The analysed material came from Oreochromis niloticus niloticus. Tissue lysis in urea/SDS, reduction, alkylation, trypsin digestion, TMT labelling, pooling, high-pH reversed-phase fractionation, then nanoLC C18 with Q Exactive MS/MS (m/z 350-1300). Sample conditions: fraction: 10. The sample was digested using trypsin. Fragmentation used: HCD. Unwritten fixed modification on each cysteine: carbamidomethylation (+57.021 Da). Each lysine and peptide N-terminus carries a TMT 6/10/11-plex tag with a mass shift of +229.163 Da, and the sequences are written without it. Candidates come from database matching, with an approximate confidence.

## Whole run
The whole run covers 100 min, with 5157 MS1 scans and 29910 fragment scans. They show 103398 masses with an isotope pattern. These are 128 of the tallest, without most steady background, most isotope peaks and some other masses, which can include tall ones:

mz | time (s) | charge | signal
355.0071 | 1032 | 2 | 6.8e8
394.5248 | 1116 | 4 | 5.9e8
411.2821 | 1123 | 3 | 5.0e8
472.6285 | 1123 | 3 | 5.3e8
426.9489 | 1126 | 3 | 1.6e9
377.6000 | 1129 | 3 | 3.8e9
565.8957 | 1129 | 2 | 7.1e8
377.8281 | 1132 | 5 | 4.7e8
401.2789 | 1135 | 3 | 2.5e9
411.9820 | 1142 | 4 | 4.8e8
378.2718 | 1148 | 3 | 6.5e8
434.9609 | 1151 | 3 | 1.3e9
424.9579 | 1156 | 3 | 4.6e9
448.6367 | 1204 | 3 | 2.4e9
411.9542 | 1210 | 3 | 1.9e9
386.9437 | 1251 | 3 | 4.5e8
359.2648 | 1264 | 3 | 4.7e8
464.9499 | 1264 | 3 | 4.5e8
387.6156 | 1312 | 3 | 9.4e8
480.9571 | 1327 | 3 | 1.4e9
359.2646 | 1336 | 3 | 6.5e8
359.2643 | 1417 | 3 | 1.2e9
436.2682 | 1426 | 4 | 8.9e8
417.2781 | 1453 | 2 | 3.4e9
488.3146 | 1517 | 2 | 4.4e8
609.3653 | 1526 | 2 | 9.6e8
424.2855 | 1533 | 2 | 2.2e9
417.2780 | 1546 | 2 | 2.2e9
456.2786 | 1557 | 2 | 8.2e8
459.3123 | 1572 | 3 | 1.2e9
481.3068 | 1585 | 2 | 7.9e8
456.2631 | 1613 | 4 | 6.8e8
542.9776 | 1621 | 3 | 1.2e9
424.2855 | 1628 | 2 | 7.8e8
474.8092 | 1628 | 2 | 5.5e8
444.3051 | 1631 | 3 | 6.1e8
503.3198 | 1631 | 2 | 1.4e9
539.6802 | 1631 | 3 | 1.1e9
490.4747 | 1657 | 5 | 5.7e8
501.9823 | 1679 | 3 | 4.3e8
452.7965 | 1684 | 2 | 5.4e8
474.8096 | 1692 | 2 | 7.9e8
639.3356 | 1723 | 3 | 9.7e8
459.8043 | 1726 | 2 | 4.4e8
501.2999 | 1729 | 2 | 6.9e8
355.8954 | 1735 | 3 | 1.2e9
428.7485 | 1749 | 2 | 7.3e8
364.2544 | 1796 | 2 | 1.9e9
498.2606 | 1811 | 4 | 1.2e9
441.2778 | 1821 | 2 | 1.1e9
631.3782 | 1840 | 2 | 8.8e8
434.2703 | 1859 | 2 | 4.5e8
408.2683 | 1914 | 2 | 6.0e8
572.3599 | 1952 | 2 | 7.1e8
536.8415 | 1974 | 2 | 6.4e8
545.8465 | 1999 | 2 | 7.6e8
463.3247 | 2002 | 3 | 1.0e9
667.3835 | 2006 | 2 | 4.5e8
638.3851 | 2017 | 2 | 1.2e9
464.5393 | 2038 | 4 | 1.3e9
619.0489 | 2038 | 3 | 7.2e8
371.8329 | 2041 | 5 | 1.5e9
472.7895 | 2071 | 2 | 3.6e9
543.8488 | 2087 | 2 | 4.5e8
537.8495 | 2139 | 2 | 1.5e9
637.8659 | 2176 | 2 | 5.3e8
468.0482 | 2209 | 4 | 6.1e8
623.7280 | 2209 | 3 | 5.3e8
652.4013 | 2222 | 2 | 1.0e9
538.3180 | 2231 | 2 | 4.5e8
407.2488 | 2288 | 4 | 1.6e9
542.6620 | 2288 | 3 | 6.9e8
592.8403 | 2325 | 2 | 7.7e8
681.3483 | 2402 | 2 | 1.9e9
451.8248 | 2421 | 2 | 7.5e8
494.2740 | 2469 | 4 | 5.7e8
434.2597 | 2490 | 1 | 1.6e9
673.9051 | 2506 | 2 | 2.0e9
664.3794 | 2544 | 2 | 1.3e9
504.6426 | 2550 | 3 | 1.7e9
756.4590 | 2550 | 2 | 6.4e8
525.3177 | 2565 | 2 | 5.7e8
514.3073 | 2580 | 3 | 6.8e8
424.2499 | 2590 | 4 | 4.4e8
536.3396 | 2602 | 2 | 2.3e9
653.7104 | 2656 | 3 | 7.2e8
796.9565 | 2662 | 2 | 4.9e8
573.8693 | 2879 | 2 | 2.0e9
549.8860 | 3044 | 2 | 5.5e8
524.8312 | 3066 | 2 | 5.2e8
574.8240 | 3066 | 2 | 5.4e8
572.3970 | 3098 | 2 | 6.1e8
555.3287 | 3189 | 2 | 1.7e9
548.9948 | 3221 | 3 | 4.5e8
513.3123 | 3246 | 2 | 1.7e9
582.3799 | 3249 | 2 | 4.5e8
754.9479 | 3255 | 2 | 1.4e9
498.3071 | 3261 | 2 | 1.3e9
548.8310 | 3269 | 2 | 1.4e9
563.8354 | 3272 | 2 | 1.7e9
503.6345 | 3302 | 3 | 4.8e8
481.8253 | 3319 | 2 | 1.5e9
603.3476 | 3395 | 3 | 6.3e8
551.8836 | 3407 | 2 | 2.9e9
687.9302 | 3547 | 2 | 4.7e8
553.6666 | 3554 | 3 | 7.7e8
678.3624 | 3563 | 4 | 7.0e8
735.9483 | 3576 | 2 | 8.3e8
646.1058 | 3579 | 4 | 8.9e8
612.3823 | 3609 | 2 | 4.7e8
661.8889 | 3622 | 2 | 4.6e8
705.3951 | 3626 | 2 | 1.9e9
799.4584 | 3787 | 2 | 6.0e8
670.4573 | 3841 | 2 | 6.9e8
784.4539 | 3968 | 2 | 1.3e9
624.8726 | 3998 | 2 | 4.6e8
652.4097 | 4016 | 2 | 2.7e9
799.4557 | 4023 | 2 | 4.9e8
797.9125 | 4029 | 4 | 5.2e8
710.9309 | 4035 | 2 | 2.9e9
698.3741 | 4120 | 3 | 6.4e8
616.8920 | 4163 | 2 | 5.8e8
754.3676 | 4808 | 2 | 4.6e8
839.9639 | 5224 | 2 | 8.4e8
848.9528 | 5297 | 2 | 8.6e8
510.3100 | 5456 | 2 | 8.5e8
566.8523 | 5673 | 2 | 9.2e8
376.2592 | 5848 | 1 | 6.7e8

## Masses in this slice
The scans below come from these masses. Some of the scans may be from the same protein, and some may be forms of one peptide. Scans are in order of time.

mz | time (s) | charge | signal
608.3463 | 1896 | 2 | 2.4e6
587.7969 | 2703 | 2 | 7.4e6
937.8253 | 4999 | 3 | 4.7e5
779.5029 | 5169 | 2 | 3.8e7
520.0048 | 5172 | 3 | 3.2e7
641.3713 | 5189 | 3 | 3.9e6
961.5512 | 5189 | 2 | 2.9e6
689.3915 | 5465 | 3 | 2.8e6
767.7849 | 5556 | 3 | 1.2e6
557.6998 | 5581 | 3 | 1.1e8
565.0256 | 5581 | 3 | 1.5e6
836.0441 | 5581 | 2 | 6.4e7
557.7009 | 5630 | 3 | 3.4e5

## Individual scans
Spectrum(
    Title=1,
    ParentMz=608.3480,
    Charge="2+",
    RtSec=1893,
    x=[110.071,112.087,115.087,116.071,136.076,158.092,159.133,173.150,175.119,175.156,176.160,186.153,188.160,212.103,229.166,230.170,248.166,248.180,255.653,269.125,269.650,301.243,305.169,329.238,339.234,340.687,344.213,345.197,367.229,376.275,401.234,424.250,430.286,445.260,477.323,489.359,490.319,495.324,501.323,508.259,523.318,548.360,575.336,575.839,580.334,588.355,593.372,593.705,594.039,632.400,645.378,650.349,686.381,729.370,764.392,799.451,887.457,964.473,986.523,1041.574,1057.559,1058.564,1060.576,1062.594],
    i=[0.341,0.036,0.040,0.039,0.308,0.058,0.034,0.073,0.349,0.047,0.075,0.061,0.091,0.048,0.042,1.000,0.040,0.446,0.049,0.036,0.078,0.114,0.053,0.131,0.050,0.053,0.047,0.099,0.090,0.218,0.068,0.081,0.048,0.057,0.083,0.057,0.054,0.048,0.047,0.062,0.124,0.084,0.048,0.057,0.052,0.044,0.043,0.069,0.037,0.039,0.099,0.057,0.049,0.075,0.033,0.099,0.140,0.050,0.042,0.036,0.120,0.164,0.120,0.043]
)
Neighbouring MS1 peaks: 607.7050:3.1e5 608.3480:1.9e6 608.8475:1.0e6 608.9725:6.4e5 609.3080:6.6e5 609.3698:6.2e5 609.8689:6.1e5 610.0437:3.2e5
ID: VTASGPGLER (prob. 99%)
Source protein: a variant or close relative of Filamin A (flna, I3KN85)
Identified fragments: 112.087 is immonium R-NH3; 158.092 is y1-NH3; 175.119 is y1; 230.170 is cleaved tag; 301.243 is a1; 329.238 is b1; 430.286 is b2; 501.323 is b3; 588.355 is b4; 645.378 is b5; 799.451 is b7; 887.457 is y9; 1041.574 is b9

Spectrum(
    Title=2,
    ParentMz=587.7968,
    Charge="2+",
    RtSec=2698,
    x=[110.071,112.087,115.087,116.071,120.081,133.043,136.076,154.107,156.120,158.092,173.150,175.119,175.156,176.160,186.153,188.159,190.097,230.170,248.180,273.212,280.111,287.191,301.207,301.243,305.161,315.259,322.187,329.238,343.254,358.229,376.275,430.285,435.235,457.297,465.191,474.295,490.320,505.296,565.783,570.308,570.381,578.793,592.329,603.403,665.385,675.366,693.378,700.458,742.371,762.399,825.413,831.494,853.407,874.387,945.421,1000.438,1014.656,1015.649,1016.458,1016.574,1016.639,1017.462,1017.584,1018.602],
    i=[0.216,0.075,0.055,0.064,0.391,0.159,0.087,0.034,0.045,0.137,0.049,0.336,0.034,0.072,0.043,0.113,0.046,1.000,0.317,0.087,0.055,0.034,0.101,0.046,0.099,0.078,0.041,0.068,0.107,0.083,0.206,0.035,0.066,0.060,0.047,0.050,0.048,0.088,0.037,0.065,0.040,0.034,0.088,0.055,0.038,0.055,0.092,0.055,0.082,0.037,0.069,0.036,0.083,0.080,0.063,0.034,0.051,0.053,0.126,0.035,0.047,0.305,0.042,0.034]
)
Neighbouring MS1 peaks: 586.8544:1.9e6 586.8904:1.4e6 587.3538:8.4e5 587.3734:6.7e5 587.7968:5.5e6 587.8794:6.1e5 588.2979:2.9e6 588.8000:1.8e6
ID: AGFSTCFR (prob. 99%)
Source protein: Serine--tRNA ligase, cytoplasmic (SARS1, A0A669E4C0)
Identified fragments: 112.087 is immonium R-NH3; 120.081 is immonium F; 133.043 is immonium C(cam); 158.092 is y1-NH3; 175.119 is y1; 230.170 is cleaved tag; 273.212 is a1; 301.207 is b1; 305.161 is y2-NH3; 322.187 is y2; 358.229 is b2; 465.191 is y3-NH3; 505.296 is b3; 578.793 is p-H2O²⁺; 592.329 is b4; 665.385 is a5; 675.366 is b5-H2O; 693.378 is b5; 825.413 is a6; 853.407 is b6; 874.387 is y7

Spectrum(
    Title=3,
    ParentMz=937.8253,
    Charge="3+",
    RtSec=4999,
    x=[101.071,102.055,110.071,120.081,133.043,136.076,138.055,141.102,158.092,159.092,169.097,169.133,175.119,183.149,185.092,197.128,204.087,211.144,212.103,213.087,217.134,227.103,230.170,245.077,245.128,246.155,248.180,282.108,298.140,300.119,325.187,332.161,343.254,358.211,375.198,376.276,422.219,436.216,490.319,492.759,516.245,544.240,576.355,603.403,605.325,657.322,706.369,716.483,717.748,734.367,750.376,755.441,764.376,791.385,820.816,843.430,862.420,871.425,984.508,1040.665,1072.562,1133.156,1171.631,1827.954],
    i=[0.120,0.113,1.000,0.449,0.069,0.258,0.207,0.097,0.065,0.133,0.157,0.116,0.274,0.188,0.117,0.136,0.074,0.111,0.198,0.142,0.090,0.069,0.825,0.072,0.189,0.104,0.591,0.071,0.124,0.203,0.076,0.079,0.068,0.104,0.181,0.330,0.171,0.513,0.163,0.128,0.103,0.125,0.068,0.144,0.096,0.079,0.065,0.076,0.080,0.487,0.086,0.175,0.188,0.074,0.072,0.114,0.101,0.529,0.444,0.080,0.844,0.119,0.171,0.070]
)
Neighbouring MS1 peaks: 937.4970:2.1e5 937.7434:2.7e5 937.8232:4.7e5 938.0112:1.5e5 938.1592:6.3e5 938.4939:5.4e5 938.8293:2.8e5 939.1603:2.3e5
ID: FNNEHIPDSPFIVPIATLSDEAR (prob. 99%)
Source protein: a variant or close relative of Filamin A (flna, I3KN85)
Identified fragments: 102.055 is immonium E; 110.071 is immonium H; 120.081 is immonium F; 158.092 is y1-NH3; 169.133 is int VP-CO; 175.119 is y1; 183.149 is int IP-CO; 185.092 is int SP; 197.128 is int VP; 211.144 is int IP; 213.087 is int PD; 217.134 is int PF-CO; 230.170 is cleaved tag; 245.077 is int DE; 245.128 is int PF; 246.155 is y2; 282.108 is int PDS-H2O; 300.119 is int PDS; 332.161 is int SPF; 358.211 is int PFI; 375.198 is y3; 436.216 is b5²⁺; 492.759 is b6²⁺; 544.240 is int PDSPF; 605.325 is b3; 657.322 is int PDSPFI; 706.369 is a4; 734.367 is b4; 764.376 is b11²⁺; 791.385 is y7; 843.430 is a5; 862.420 is y8; 871.425 is b5; 984.508 is b6; 1072.562 is y10; 1171.631 is y11; 1827.954 is y17

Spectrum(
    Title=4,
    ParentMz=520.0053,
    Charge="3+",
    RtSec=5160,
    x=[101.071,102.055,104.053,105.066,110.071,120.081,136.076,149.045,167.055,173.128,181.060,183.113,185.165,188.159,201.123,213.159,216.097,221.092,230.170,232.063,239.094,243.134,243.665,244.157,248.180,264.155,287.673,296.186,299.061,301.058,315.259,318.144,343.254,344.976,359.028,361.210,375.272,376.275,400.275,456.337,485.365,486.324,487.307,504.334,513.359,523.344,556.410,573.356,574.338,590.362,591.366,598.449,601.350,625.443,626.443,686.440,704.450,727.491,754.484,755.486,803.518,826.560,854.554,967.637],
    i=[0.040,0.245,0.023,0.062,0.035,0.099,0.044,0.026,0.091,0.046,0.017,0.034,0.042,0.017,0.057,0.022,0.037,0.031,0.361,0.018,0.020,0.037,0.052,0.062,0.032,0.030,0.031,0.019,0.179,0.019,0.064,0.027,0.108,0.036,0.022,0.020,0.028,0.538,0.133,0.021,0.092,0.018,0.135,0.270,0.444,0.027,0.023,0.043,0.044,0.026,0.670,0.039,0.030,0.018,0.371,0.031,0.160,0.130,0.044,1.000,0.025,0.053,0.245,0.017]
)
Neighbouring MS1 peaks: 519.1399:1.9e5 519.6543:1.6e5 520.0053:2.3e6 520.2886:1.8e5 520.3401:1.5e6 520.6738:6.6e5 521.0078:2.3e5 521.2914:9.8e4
ID: IGLLEVLSQK (prob. 99%)
Source protein: Filamin A (flna, I3KN85)
Identified fragments: 101.071 is immonium Q; 102.055 is immonium E; 173.128 is int LS-CO; 183.113 is int LS-H2O; 185.165 is int VL-CO; 201.123 is int LS; 213.159 is int VL; 216.097 is int SQ; 230.170 is cleaved tag; 243.134 is int LE; 244.157 is y2-NH3²⁺; 287.673 is y3-NH3²⁺; 296.186 is y3²⁺; 315.259 is a1; 343.254 is b1; 376.275 is y1; 400.275 is b2; 485.365 is a3; 486.324 is y2-H2O; 487.307 is y2-NH3; 504.334 is y2; 513.359 is b3; 573.356 is y3-H2O; 574.338 is y3-NH3; 591.366 is y3; 598.449 is a4; 626.443 is b4; 686.440 is y4-H2O; 704.450 is y4; 727.491 is a5; 755.486 is b5; 803.518 is y5; 826.560 is a6; 854.554 is b6; 967.637 is b7

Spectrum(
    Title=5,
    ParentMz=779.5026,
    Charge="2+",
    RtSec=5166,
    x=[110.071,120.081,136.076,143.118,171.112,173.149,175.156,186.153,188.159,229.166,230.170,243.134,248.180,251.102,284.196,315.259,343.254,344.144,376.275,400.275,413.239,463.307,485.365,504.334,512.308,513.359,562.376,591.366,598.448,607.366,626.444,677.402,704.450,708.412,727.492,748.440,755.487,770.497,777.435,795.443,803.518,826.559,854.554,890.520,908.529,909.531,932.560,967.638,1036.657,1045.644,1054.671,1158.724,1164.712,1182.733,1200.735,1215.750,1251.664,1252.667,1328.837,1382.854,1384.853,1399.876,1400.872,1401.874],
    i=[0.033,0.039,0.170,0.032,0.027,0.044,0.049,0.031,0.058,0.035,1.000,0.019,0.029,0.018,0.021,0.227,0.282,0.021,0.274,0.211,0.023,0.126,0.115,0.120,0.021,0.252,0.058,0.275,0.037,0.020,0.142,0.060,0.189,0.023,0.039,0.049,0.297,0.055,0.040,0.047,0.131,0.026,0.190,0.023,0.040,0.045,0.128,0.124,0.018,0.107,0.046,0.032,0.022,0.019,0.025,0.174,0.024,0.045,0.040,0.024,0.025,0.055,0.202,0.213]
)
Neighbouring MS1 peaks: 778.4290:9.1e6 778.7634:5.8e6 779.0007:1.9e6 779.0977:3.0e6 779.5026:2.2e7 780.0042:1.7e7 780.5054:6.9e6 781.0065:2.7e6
The same neutral mass as scan 4, in a different charge state and at about the same time. The peaks in common include scan 4's b5, b6, b7, y1, y2, y3, y4 and y5.
ID: IGLLEVLSQK (prob. 99%)
Source protein: Filamin A (flna, I3KN85)
Identified fragments: 143.118 is int GL-CO; 171.112 is int GL; 230.170 is cleaved tag; 243.134 is int LE; 284.196 is int GLL; 315.259 is a1; 343.254 is b1; 376.275 is y1; 400.275 is b2; 413.239 is int GLLE; 485.365 is a3; 504.334 is y2; 513.359 is b3; 591.366 is y3; 598.448 is a4; 626.444 is b4; 704.450 is y4; 727.492 is a5; 755.487 is b5; 770.497 is p-H2O²⁺; 803.518 is y5; 826.559 is a6; 854.554 is b6; 932.560 is y6; 967.638 is b7; 1036.657 is b8-H2O; 1045.644 is y7; 1054.671 is b8; 1158.724 is y8; 1164.712 is b9-H2O; 1182.733 is b9; 1215.750 is y9

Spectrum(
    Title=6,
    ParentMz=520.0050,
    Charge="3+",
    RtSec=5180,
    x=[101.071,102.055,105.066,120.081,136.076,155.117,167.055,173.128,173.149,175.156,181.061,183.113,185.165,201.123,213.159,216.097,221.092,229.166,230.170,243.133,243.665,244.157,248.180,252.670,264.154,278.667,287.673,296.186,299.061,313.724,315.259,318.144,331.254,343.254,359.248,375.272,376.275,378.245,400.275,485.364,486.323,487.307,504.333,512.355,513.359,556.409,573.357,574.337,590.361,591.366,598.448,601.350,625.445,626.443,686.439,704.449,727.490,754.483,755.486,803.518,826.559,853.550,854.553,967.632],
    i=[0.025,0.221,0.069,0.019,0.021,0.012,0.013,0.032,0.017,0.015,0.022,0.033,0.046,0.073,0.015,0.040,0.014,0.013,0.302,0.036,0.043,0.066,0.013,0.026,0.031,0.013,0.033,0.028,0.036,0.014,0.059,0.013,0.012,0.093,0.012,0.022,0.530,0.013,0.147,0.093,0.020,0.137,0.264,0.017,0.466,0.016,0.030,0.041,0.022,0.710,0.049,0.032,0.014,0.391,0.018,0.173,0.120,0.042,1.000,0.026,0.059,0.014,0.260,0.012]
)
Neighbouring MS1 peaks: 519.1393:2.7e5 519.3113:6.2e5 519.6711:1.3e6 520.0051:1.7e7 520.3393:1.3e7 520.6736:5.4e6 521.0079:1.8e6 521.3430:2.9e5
The same precursor as scan 4 and at about the same time. The peaks in common include that scan's b6, b7, y1, y2, y3, y3²⁺, y4 and y5.
ID: IGLLEVLSQK (prob. 99%)
Source protein: Filamin A (flna, I3KN85)
Identified fragments: 101.071 is immonium Q; 102.055 is immonium E; 173.128 is int LS-CO; 183.113 is int LS-H2O; 185.165 is int VL-CO; 201.123 is int LS; 213.159 is int VL; 216.097 is int SQ; 230.170 is cleaved tag; 243.133 is int LE; 244.157 is y2-NH3²⁺; 252.670 is y2²⁺; 287.673 is y3-NH3²⁺; 296.186 is y3²⁺; 315.259 is a1; 343.254 is b1; 359.248 is y1-NH3; 376.275 is y1; 400.275 is b2; 485.364 is a3; 486.323 is y2-H2O; 487.307 is y2-NH3; 504.333 is y2; 513.359 is b3; 573.357 is y3-H2O; 574.337 is y3-NH3; 591.366 is y3; 598.448 is a4; 626.443 is b4; 686.439 is y4-H2O; 704.449 is y4; 727.490 is a5; 755.486 is b5; 803.518 is y5; 826.559 is a6; 854.553 is b6; 967.632 is b7

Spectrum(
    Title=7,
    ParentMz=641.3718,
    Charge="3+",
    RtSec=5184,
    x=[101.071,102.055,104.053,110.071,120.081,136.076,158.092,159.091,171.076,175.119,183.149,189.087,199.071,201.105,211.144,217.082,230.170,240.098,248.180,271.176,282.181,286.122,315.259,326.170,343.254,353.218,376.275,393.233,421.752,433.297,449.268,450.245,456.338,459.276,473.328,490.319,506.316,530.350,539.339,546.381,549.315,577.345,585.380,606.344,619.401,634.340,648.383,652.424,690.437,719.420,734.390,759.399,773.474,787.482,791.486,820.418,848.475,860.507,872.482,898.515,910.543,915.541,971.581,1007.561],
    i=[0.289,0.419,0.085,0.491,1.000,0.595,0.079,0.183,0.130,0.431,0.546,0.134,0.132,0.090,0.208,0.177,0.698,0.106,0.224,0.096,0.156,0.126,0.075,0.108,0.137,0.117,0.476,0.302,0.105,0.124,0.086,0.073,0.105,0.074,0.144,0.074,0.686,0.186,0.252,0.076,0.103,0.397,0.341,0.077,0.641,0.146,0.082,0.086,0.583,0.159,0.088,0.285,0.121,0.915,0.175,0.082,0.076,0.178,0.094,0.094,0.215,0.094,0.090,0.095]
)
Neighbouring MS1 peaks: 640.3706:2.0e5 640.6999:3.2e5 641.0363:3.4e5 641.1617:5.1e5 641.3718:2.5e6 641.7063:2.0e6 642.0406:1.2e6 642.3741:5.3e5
ID: YLIATSEQPIAAFLR (prob. 99%)
Source protein: Serine--tRNA ligase, cytoplasmic (SARS1, A0A669E4C0)
Identified fragments: 101.071 is immonium Q; 102.055 is immonium E; 120.081 is immonium F; 136.076 is immonium Y; 158.092 is y1-NH3; 171.076 is int TS-H2O; 175.119 is y1; 183.149 is int PI-CO; 189.087 is int TS; 199.071 is int SE-H2O; 211.144 is int PI; 217.082 is int SE; 230.170 is cleaved tag; 271.176 is y2-NH3; 282.181 is int PIA; 353.218 is int PIAA; 393.233 is b1; 506.316 is b2; 577.345 is y5; 619.401 is b3; 690.437 is b4; 773.474 is b5-H2O; 787.482 is y7; 791.486 is b5; 860.507 is b6-H2O; 898.515 is y8-NH3; 915.541 is y8; 1007.561 is b7

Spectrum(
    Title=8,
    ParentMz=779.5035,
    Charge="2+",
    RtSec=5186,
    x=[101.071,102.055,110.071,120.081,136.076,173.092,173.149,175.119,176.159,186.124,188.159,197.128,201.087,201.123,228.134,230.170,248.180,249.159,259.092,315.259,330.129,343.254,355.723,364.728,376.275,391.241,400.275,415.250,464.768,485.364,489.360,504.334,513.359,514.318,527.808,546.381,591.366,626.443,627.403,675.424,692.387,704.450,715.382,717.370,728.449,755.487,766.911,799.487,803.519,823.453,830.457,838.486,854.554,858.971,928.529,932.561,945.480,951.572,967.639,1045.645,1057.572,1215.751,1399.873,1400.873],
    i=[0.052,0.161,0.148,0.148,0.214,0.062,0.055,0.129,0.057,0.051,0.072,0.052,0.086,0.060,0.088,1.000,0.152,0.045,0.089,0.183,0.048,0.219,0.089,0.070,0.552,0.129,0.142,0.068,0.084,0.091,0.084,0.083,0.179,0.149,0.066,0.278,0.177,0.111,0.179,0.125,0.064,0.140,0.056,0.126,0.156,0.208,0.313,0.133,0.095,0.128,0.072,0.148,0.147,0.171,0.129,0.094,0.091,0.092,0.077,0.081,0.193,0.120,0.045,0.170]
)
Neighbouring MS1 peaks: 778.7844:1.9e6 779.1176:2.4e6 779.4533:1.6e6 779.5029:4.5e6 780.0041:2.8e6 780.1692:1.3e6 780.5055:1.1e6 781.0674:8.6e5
The same neutral mass as scan 6, in a different charge state and at about the same time. Recurring here: that scan's b5, b6, b7, y1, y2, y3, y4 and y5.
ID: IGLLEVLSQK (prob. 99%)
Source protein: Filamin A (flna, I3KN85)
Identified fragments: 101.071 is immonium Q; 102.055 is immonium E; 230.170 is cleaved tag; 315.259 is a1; 343.254 is b1; 376.275 is y1; 400.275 is b2; 485.364 is a3; 504.334 is y2; 513.359 is b3; 514.318 is y7-H2O²⁺; 591.366 is y3; 626.443 is b4; 704.450 is y4; 755.487 is b5; 803.519 is y5; 854.554 is b6; 932.561 is y6; 967.639 is b7; 1045.645 is y7; 1215.751 is y9

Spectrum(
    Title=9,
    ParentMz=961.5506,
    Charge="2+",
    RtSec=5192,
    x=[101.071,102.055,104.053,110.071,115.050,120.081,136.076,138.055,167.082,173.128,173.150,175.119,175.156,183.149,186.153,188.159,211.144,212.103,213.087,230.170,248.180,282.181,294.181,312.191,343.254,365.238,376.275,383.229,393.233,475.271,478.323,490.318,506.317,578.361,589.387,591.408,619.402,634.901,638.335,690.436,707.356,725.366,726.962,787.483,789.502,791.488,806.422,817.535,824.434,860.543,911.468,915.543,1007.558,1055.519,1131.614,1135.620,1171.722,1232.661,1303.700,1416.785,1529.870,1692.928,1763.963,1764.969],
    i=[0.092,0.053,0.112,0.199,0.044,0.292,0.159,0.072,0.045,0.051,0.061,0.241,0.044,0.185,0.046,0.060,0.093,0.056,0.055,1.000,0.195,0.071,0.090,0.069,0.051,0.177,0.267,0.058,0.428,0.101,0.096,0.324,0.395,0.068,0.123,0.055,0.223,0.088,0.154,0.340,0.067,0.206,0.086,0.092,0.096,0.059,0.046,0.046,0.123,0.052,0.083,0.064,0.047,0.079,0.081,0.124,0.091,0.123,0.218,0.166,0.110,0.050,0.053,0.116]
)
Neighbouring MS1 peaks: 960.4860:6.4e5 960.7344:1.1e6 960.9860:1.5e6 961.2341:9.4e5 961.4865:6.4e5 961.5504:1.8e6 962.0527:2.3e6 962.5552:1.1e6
Same neutral mass as scan 7, in a different charge state and at about the same time. Recurring here: that scan's b2, b3, b4, b5, b7, y1, y7 and y8.
ID: YLIATSEQPIAAFLR (prob. 99%)
Source protein: Serine--tRNA ligase, cytoplasmic (SARS1, A0A669E4C0)
Identified fragments: 101.071 is immonium Q; 102.055 is immonium E; 120.081 is immonium F; 136.076 is immonium Y; 175.119 is y1; 183.149 is int PI-CO; 211.144 is int PI; 230.170 is cleaved tag; 282.181 is int PIA; 365.238 is a1; 393.233 is b1; 478.323 is a2; 506.317 is b2; 591.408 is a3; 619.402 is b3; 690.436 is b4; 787.483 is y7; 791.488 is b5; 915.543 is y8; 1007.558 is b7; 1131.614 is y10; 1135.620 is b8; 1232.661 is b9; 1303.700 is y12; 1416.785 is b11; 1529.870 is y14

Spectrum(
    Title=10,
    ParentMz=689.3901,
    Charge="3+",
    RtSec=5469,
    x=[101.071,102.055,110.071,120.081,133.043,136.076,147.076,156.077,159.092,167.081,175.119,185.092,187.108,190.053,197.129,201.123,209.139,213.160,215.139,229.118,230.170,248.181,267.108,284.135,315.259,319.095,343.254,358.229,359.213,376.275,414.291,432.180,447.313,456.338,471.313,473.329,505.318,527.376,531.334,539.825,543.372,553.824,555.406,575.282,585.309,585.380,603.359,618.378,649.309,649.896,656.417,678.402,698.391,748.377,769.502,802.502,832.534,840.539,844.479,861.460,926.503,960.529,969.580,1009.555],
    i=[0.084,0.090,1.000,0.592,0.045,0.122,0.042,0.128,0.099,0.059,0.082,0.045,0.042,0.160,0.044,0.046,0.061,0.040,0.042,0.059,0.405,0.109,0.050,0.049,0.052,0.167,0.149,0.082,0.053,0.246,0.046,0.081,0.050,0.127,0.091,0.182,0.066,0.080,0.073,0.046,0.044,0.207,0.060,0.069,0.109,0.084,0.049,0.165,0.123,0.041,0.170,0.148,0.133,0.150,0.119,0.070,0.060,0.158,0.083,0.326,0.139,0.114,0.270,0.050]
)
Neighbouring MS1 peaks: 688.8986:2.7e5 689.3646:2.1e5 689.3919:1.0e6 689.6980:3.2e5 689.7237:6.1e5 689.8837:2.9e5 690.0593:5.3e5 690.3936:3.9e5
ID: LIEALAEHVIVSVACGR (prob. 99%)
Source protein: Regulator of chromosome condensation 2 (RCC2, I3KNG3)
Identified fragments: 102.055 is immonium E; 110.071 is immonium H; 133.043 is immonium C(cam); 175.119 is y1; 230.170 is cleaved tag; 315.259 is a1; 343.254 is b1; 456.338 is b2; 553.824 is b8²⁺; 585.380 is b3; 603.359 is b9²⁺; 649.309 is y6; 656.417 is b4; 748.377 is y7; 769.502 is b5; 840.539 is b6; 861.460 is y8; 960.529 is y9; 969.580 is b7

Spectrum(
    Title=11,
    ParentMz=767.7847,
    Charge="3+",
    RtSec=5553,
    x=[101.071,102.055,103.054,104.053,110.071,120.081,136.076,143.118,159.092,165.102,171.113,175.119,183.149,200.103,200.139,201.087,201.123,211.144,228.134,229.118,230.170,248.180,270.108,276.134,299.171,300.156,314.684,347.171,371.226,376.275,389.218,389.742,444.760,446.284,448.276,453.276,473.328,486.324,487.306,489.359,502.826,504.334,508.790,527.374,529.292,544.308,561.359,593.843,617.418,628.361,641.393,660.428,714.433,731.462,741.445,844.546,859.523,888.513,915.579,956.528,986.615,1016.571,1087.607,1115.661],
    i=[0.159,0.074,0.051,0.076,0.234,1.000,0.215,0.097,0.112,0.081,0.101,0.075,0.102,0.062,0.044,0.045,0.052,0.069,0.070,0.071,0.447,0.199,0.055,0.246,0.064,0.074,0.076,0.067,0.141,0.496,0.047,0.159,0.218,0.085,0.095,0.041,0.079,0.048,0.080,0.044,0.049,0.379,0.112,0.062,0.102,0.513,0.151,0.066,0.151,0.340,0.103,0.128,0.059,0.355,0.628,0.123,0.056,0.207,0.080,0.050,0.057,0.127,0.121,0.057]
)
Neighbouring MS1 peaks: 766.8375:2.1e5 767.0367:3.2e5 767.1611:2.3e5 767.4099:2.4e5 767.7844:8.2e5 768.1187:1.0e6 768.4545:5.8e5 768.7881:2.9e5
ID: QGNVLFQAVEAAINLQK (prob. 99%)
Source protein: Docking protein 2 (dok2, I3IW93)
Identified fragments: 101.071 is immonium Q; 102.055 is immonium E; 120.081 is immonium F; 143.118 is int AV-CO; 171.113 is int AV; 200.103 is int QA; 200.139 is int IN-CO; 201.087 is int EA; 201.123 is int VE-CO; 228.134 is int IN; 229.118 is int VE; 230.170 is cleaved tag; 276.134 is int FQ; 299.171 is int QAV; 300.156 is int AVE; 347.171 is int FQA; 376.275 is y1; 389.218 is int LFQ; 486.324 is y2-H2O; 487.306 is y2-NH3; 504.334 is y2; 529.292 is b3; 617.418 is y3; 628.361 is b4; 714.433 is y4-NH3; 731.462 is y4; 741.445 is b5; 844.546 is y5; 888.513 is b6; 915.579 is y6; 986.615 is y7; 1016.571 is b7; 1087.607 is b8; 1115.661 is y8

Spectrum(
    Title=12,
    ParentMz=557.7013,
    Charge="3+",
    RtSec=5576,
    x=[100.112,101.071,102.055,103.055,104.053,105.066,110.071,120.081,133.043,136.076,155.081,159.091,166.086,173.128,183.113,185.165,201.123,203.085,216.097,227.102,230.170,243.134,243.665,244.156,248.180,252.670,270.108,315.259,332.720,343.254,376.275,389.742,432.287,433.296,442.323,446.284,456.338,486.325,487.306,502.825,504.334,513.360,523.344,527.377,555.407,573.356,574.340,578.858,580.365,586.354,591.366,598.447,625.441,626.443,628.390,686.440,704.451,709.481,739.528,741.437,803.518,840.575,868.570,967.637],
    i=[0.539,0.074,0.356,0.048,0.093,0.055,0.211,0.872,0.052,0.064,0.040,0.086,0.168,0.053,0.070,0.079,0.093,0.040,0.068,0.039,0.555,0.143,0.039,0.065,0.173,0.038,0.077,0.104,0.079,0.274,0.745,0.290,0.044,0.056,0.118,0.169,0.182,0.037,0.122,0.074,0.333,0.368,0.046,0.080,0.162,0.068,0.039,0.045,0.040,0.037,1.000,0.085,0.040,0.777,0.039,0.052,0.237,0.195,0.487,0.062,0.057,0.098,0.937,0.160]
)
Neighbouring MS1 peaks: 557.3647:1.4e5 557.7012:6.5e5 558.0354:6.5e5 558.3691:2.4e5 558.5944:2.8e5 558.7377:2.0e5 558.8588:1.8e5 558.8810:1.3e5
Against scan 4, this peptide measures about 113.09 Da heavier. Shared peaks include that scan's b1, y1, y2, y3, y4 and y5. Moved by the same mass: that scan's b2 to 513.360 (b3 here), b3 to 626.443 (b4 here), b4 to 739.528 (b5 here), b5 to 868.570 (b6 here), b6 to 967.637 (b7 here).
ID: LIGLLEVLSQK (prob. 99%)
Source protein: Filamin A (flna, I3KN85)
Identified fragments: 101.071 is immonium Q; 102.055 is immonium E; 173.128 is int LS-CO; 183.113 is int LS-H2O; 201.123 is int LS; 216.097 is int SQ; 230.170 is cleaved tag; 243.134 is int LE; 244.156 is y2-NH3²⁺; 252.670 is y2²⁺; 315.259 is a1; 343.254 is b1; 376.275 is y1; 456.338 is b2; 486.325 is y2-H2O; 487.306 is y2-NH3; 504.334 is y2; 513.360 is b3; 573.356 is y3-H2O; 574.340 is y3-NH3; 591.366 is y3; 598.447 is a4; 626.443 is b4; 686.440 is y4-H2O; 704.451 is y4; 739.528 is b5; 803.518 is y5; 840.575 is a6; 868.570 is b6; 967.637 is b7

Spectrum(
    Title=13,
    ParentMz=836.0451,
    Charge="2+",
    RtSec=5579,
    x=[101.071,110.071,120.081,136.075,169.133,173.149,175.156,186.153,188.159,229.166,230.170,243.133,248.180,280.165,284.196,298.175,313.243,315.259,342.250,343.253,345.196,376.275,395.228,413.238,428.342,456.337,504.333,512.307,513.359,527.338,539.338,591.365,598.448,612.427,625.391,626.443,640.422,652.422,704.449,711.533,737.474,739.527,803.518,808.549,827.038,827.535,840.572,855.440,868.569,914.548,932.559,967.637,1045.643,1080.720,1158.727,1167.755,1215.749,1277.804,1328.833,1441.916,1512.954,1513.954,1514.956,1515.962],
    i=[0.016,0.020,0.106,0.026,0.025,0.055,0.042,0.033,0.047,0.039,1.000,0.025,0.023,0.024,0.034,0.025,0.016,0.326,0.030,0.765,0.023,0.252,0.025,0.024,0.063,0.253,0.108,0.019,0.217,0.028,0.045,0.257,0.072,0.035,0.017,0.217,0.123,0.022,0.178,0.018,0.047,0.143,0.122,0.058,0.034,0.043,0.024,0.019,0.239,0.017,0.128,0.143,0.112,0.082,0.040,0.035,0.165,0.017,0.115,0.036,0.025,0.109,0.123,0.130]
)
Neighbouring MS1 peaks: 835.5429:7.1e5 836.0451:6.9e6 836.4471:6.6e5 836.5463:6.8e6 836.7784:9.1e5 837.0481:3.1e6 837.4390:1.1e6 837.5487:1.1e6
The same neutral mass as scan 12, at another charge and at about the same time. The peaks in common include that scan's b5, b6, b7, y1, y2, y3, y4 and y5.
ID: LIGLLEVLSQK (prob. 99%)
Source protein: Filamin A (flna, I3KN85)
Identified fragments: 101.071 is immonium Q; 230.170 is cleaved tag; 243.133 is int LE; 284.196 is int IGL; 315.259 is a1; 343.253 is b1; 376.275 is y1; 413.238 is int GLLE; 428.342 is a2; 456.337 is b2; 504.333 is y2; 513.359 is b3; 591.365 is y3; 598.448 is a4; 626.443 is b4; 704.449 is y4; 711.533 is a5; 739.527 is b5; 803.518 is y5; 827.038 is p-H2O²⁺; 827.535 is p-NH3²⁺; 840.572 is a6; 868.569 is b6; 914.548 is y6-H2O; 932.559 is y6; 967.637 is b7; 1045.643 is y7; 1080.720 is b8; 1158.727 is y8; 1167.755 is b9; 1215.749 is y9; 1277.804 is b10-H2O; 1328.833 is y10

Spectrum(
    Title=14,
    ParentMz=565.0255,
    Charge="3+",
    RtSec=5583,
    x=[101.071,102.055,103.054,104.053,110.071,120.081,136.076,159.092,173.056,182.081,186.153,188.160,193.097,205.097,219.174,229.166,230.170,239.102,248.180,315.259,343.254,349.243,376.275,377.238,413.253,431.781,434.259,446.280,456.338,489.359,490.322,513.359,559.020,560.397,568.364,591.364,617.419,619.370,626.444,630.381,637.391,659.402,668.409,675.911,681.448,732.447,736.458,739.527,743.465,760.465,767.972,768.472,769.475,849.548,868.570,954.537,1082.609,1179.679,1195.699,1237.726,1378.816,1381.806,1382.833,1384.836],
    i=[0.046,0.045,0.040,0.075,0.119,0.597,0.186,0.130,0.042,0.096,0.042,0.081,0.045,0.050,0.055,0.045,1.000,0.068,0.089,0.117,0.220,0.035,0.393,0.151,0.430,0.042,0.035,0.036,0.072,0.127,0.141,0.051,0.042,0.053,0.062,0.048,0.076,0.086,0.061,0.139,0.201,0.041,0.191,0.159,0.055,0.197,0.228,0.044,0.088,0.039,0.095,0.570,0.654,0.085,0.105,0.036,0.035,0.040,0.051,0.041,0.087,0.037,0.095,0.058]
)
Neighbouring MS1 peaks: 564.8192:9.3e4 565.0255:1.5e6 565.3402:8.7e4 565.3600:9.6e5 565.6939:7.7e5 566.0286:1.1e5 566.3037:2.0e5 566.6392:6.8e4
ID: no confident match

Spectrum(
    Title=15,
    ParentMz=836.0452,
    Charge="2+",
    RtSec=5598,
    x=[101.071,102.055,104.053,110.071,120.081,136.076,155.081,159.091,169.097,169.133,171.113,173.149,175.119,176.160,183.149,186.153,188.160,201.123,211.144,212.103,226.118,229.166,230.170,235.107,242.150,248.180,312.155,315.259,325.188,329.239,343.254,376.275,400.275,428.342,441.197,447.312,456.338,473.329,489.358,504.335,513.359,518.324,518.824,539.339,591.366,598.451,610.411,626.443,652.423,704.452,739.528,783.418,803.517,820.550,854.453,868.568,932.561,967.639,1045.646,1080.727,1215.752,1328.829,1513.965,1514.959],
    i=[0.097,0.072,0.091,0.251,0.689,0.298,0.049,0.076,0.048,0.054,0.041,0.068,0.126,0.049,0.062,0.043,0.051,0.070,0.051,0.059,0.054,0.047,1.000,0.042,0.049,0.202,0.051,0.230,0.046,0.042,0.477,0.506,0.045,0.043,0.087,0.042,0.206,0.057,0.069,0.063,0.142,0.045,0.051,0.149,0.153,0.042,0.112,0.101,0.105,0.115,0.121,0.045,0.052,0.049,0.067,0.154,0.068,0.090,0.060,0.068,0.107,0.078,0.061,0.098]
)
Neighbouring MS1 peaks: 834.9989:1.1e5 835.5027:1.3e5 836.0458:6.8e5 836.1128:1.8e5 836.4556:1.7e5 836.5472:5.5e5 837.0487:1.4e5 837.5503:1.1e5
The same precursor as scan 13 and at about the same time. Shared peaks include that scan's y2, y3, y4, y5, y6, y7, y9 and y10.
ID: LIGLLEVLSQK (prob. 99%)
Source protein: Filamin A (flna, I3KN85)
Identified fragments: 101.071 is immonium Q; 102.055 is immonium E; 230.170 is cleaved tag; 315.259 is a1; 343.254 is b1; 376.275 is y1; 428.342 is a2; 456.338 is b2; 504.335 is y2; 513.359 is b3; 591.366 is y3; 598.451 is a4; 626.443 is b4; 704.452 is y4; 739.528 is b5; 803.517 is y5; 868.568 is b6; 932.561 is y6; 967.639 is b7; 1045.646 is y7; 1080.727 is b8; 1215.752 is y9; 1328.829 is y10

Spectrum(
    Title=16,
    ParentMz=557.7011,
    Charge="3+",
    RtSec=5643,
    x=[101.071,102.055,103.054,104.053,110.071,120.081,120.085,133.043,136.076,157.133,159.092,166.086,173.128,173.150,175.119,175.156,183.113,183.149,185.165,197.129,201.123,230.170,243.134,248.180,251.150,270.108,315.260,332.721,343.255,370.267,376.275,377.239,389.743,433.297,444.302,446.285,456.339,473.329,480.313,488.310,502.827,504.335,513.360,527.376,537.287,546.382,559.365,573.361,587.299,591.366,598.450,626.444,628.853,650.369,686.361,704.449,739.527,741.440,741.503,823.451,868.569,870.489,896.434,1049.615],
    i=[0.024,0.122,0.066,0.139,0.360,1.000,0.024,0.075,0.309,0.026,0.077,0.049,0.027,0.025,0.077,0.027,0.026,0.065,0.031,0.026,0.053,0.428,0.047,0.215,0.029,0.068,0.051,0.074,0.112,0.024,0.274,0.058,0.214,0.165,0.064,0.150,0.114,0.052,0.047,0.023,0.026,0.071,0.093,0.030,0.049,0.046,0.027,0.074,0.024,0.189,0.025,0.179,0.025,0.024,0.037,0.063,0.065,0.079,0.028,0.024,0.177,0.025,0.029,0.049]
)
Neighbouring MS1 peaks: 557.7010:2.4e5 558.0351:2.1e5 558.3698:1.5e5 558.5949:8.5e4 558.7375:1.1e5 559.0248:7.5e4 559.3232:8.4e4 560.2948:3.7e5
The same precursor as scan 12. The peaks in common include that scan's b3, b4, b5, b6, y1, y2, y3 and y4.
ID: LIGLLEVLSQK (prob. 99%)
Source protein: Filamin A (flna, I3KN85)
Identified fragments: 101.071 is immonium Q; 102.055 is immonium E; 230.170 is cleaved tag; 315.260 is a1; 343.255 is b1; 376.275 is y1; 456.339 is b2; 504.335 is y2; 513.360 is b3; 573.361 is y3-H2O; 591.366 is y3; 598.450 is a4; 626.444 is b4; 704.449 is y4; 739.527 is b5; 868.569 is b6

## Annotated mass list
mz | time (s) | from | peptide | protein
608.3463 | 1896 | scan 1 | VTASGPGLER | a variant or close relative of flna
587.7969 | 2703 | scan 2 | AGFSTCFR | SARS1
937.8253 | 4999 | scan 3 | FNNEHIPDSPFIVPIATLSDEAR | a variant or close relative of flna
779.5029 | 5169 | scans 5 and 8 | IGLLEVLSQK | flna
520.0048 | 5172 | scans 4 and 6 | IGLLEVLSQK | flna
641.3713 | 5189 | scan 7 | YLIATSEQPIAAFLR | SARS1
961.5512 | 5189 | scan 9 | YLIATSEQPIAAFLR | SARS1
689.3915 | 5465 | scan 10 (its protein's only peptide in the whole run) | LIEALAEHVIVSVACGR | RCC2 (rests on one peptide)
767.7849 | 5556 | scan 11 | QGNVLFQAVEAAINLQK | dok2
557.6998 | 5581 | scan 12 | LIGLLEVLSQK | flna
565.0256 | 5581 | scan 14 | not assigned | -
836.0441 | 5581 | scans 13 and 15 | LIGLLEVLSQK | flna
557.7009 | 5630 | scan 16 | LIGLLEVLSQK | flna

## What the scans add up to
- Scans 1, 3, 4, 5, 6, 8, 12, 13, 15 and 16: 4 peptides of Filamin A (flna, I3KN85) or of its close relatives.
- Scans 2, 7 and 9: 2 peptides of Serine--tRNA ligase, cytoplasmic (SARS1, A0A669E4C0). These scans cover residues 267-281 and 295-302 of its 536 residues.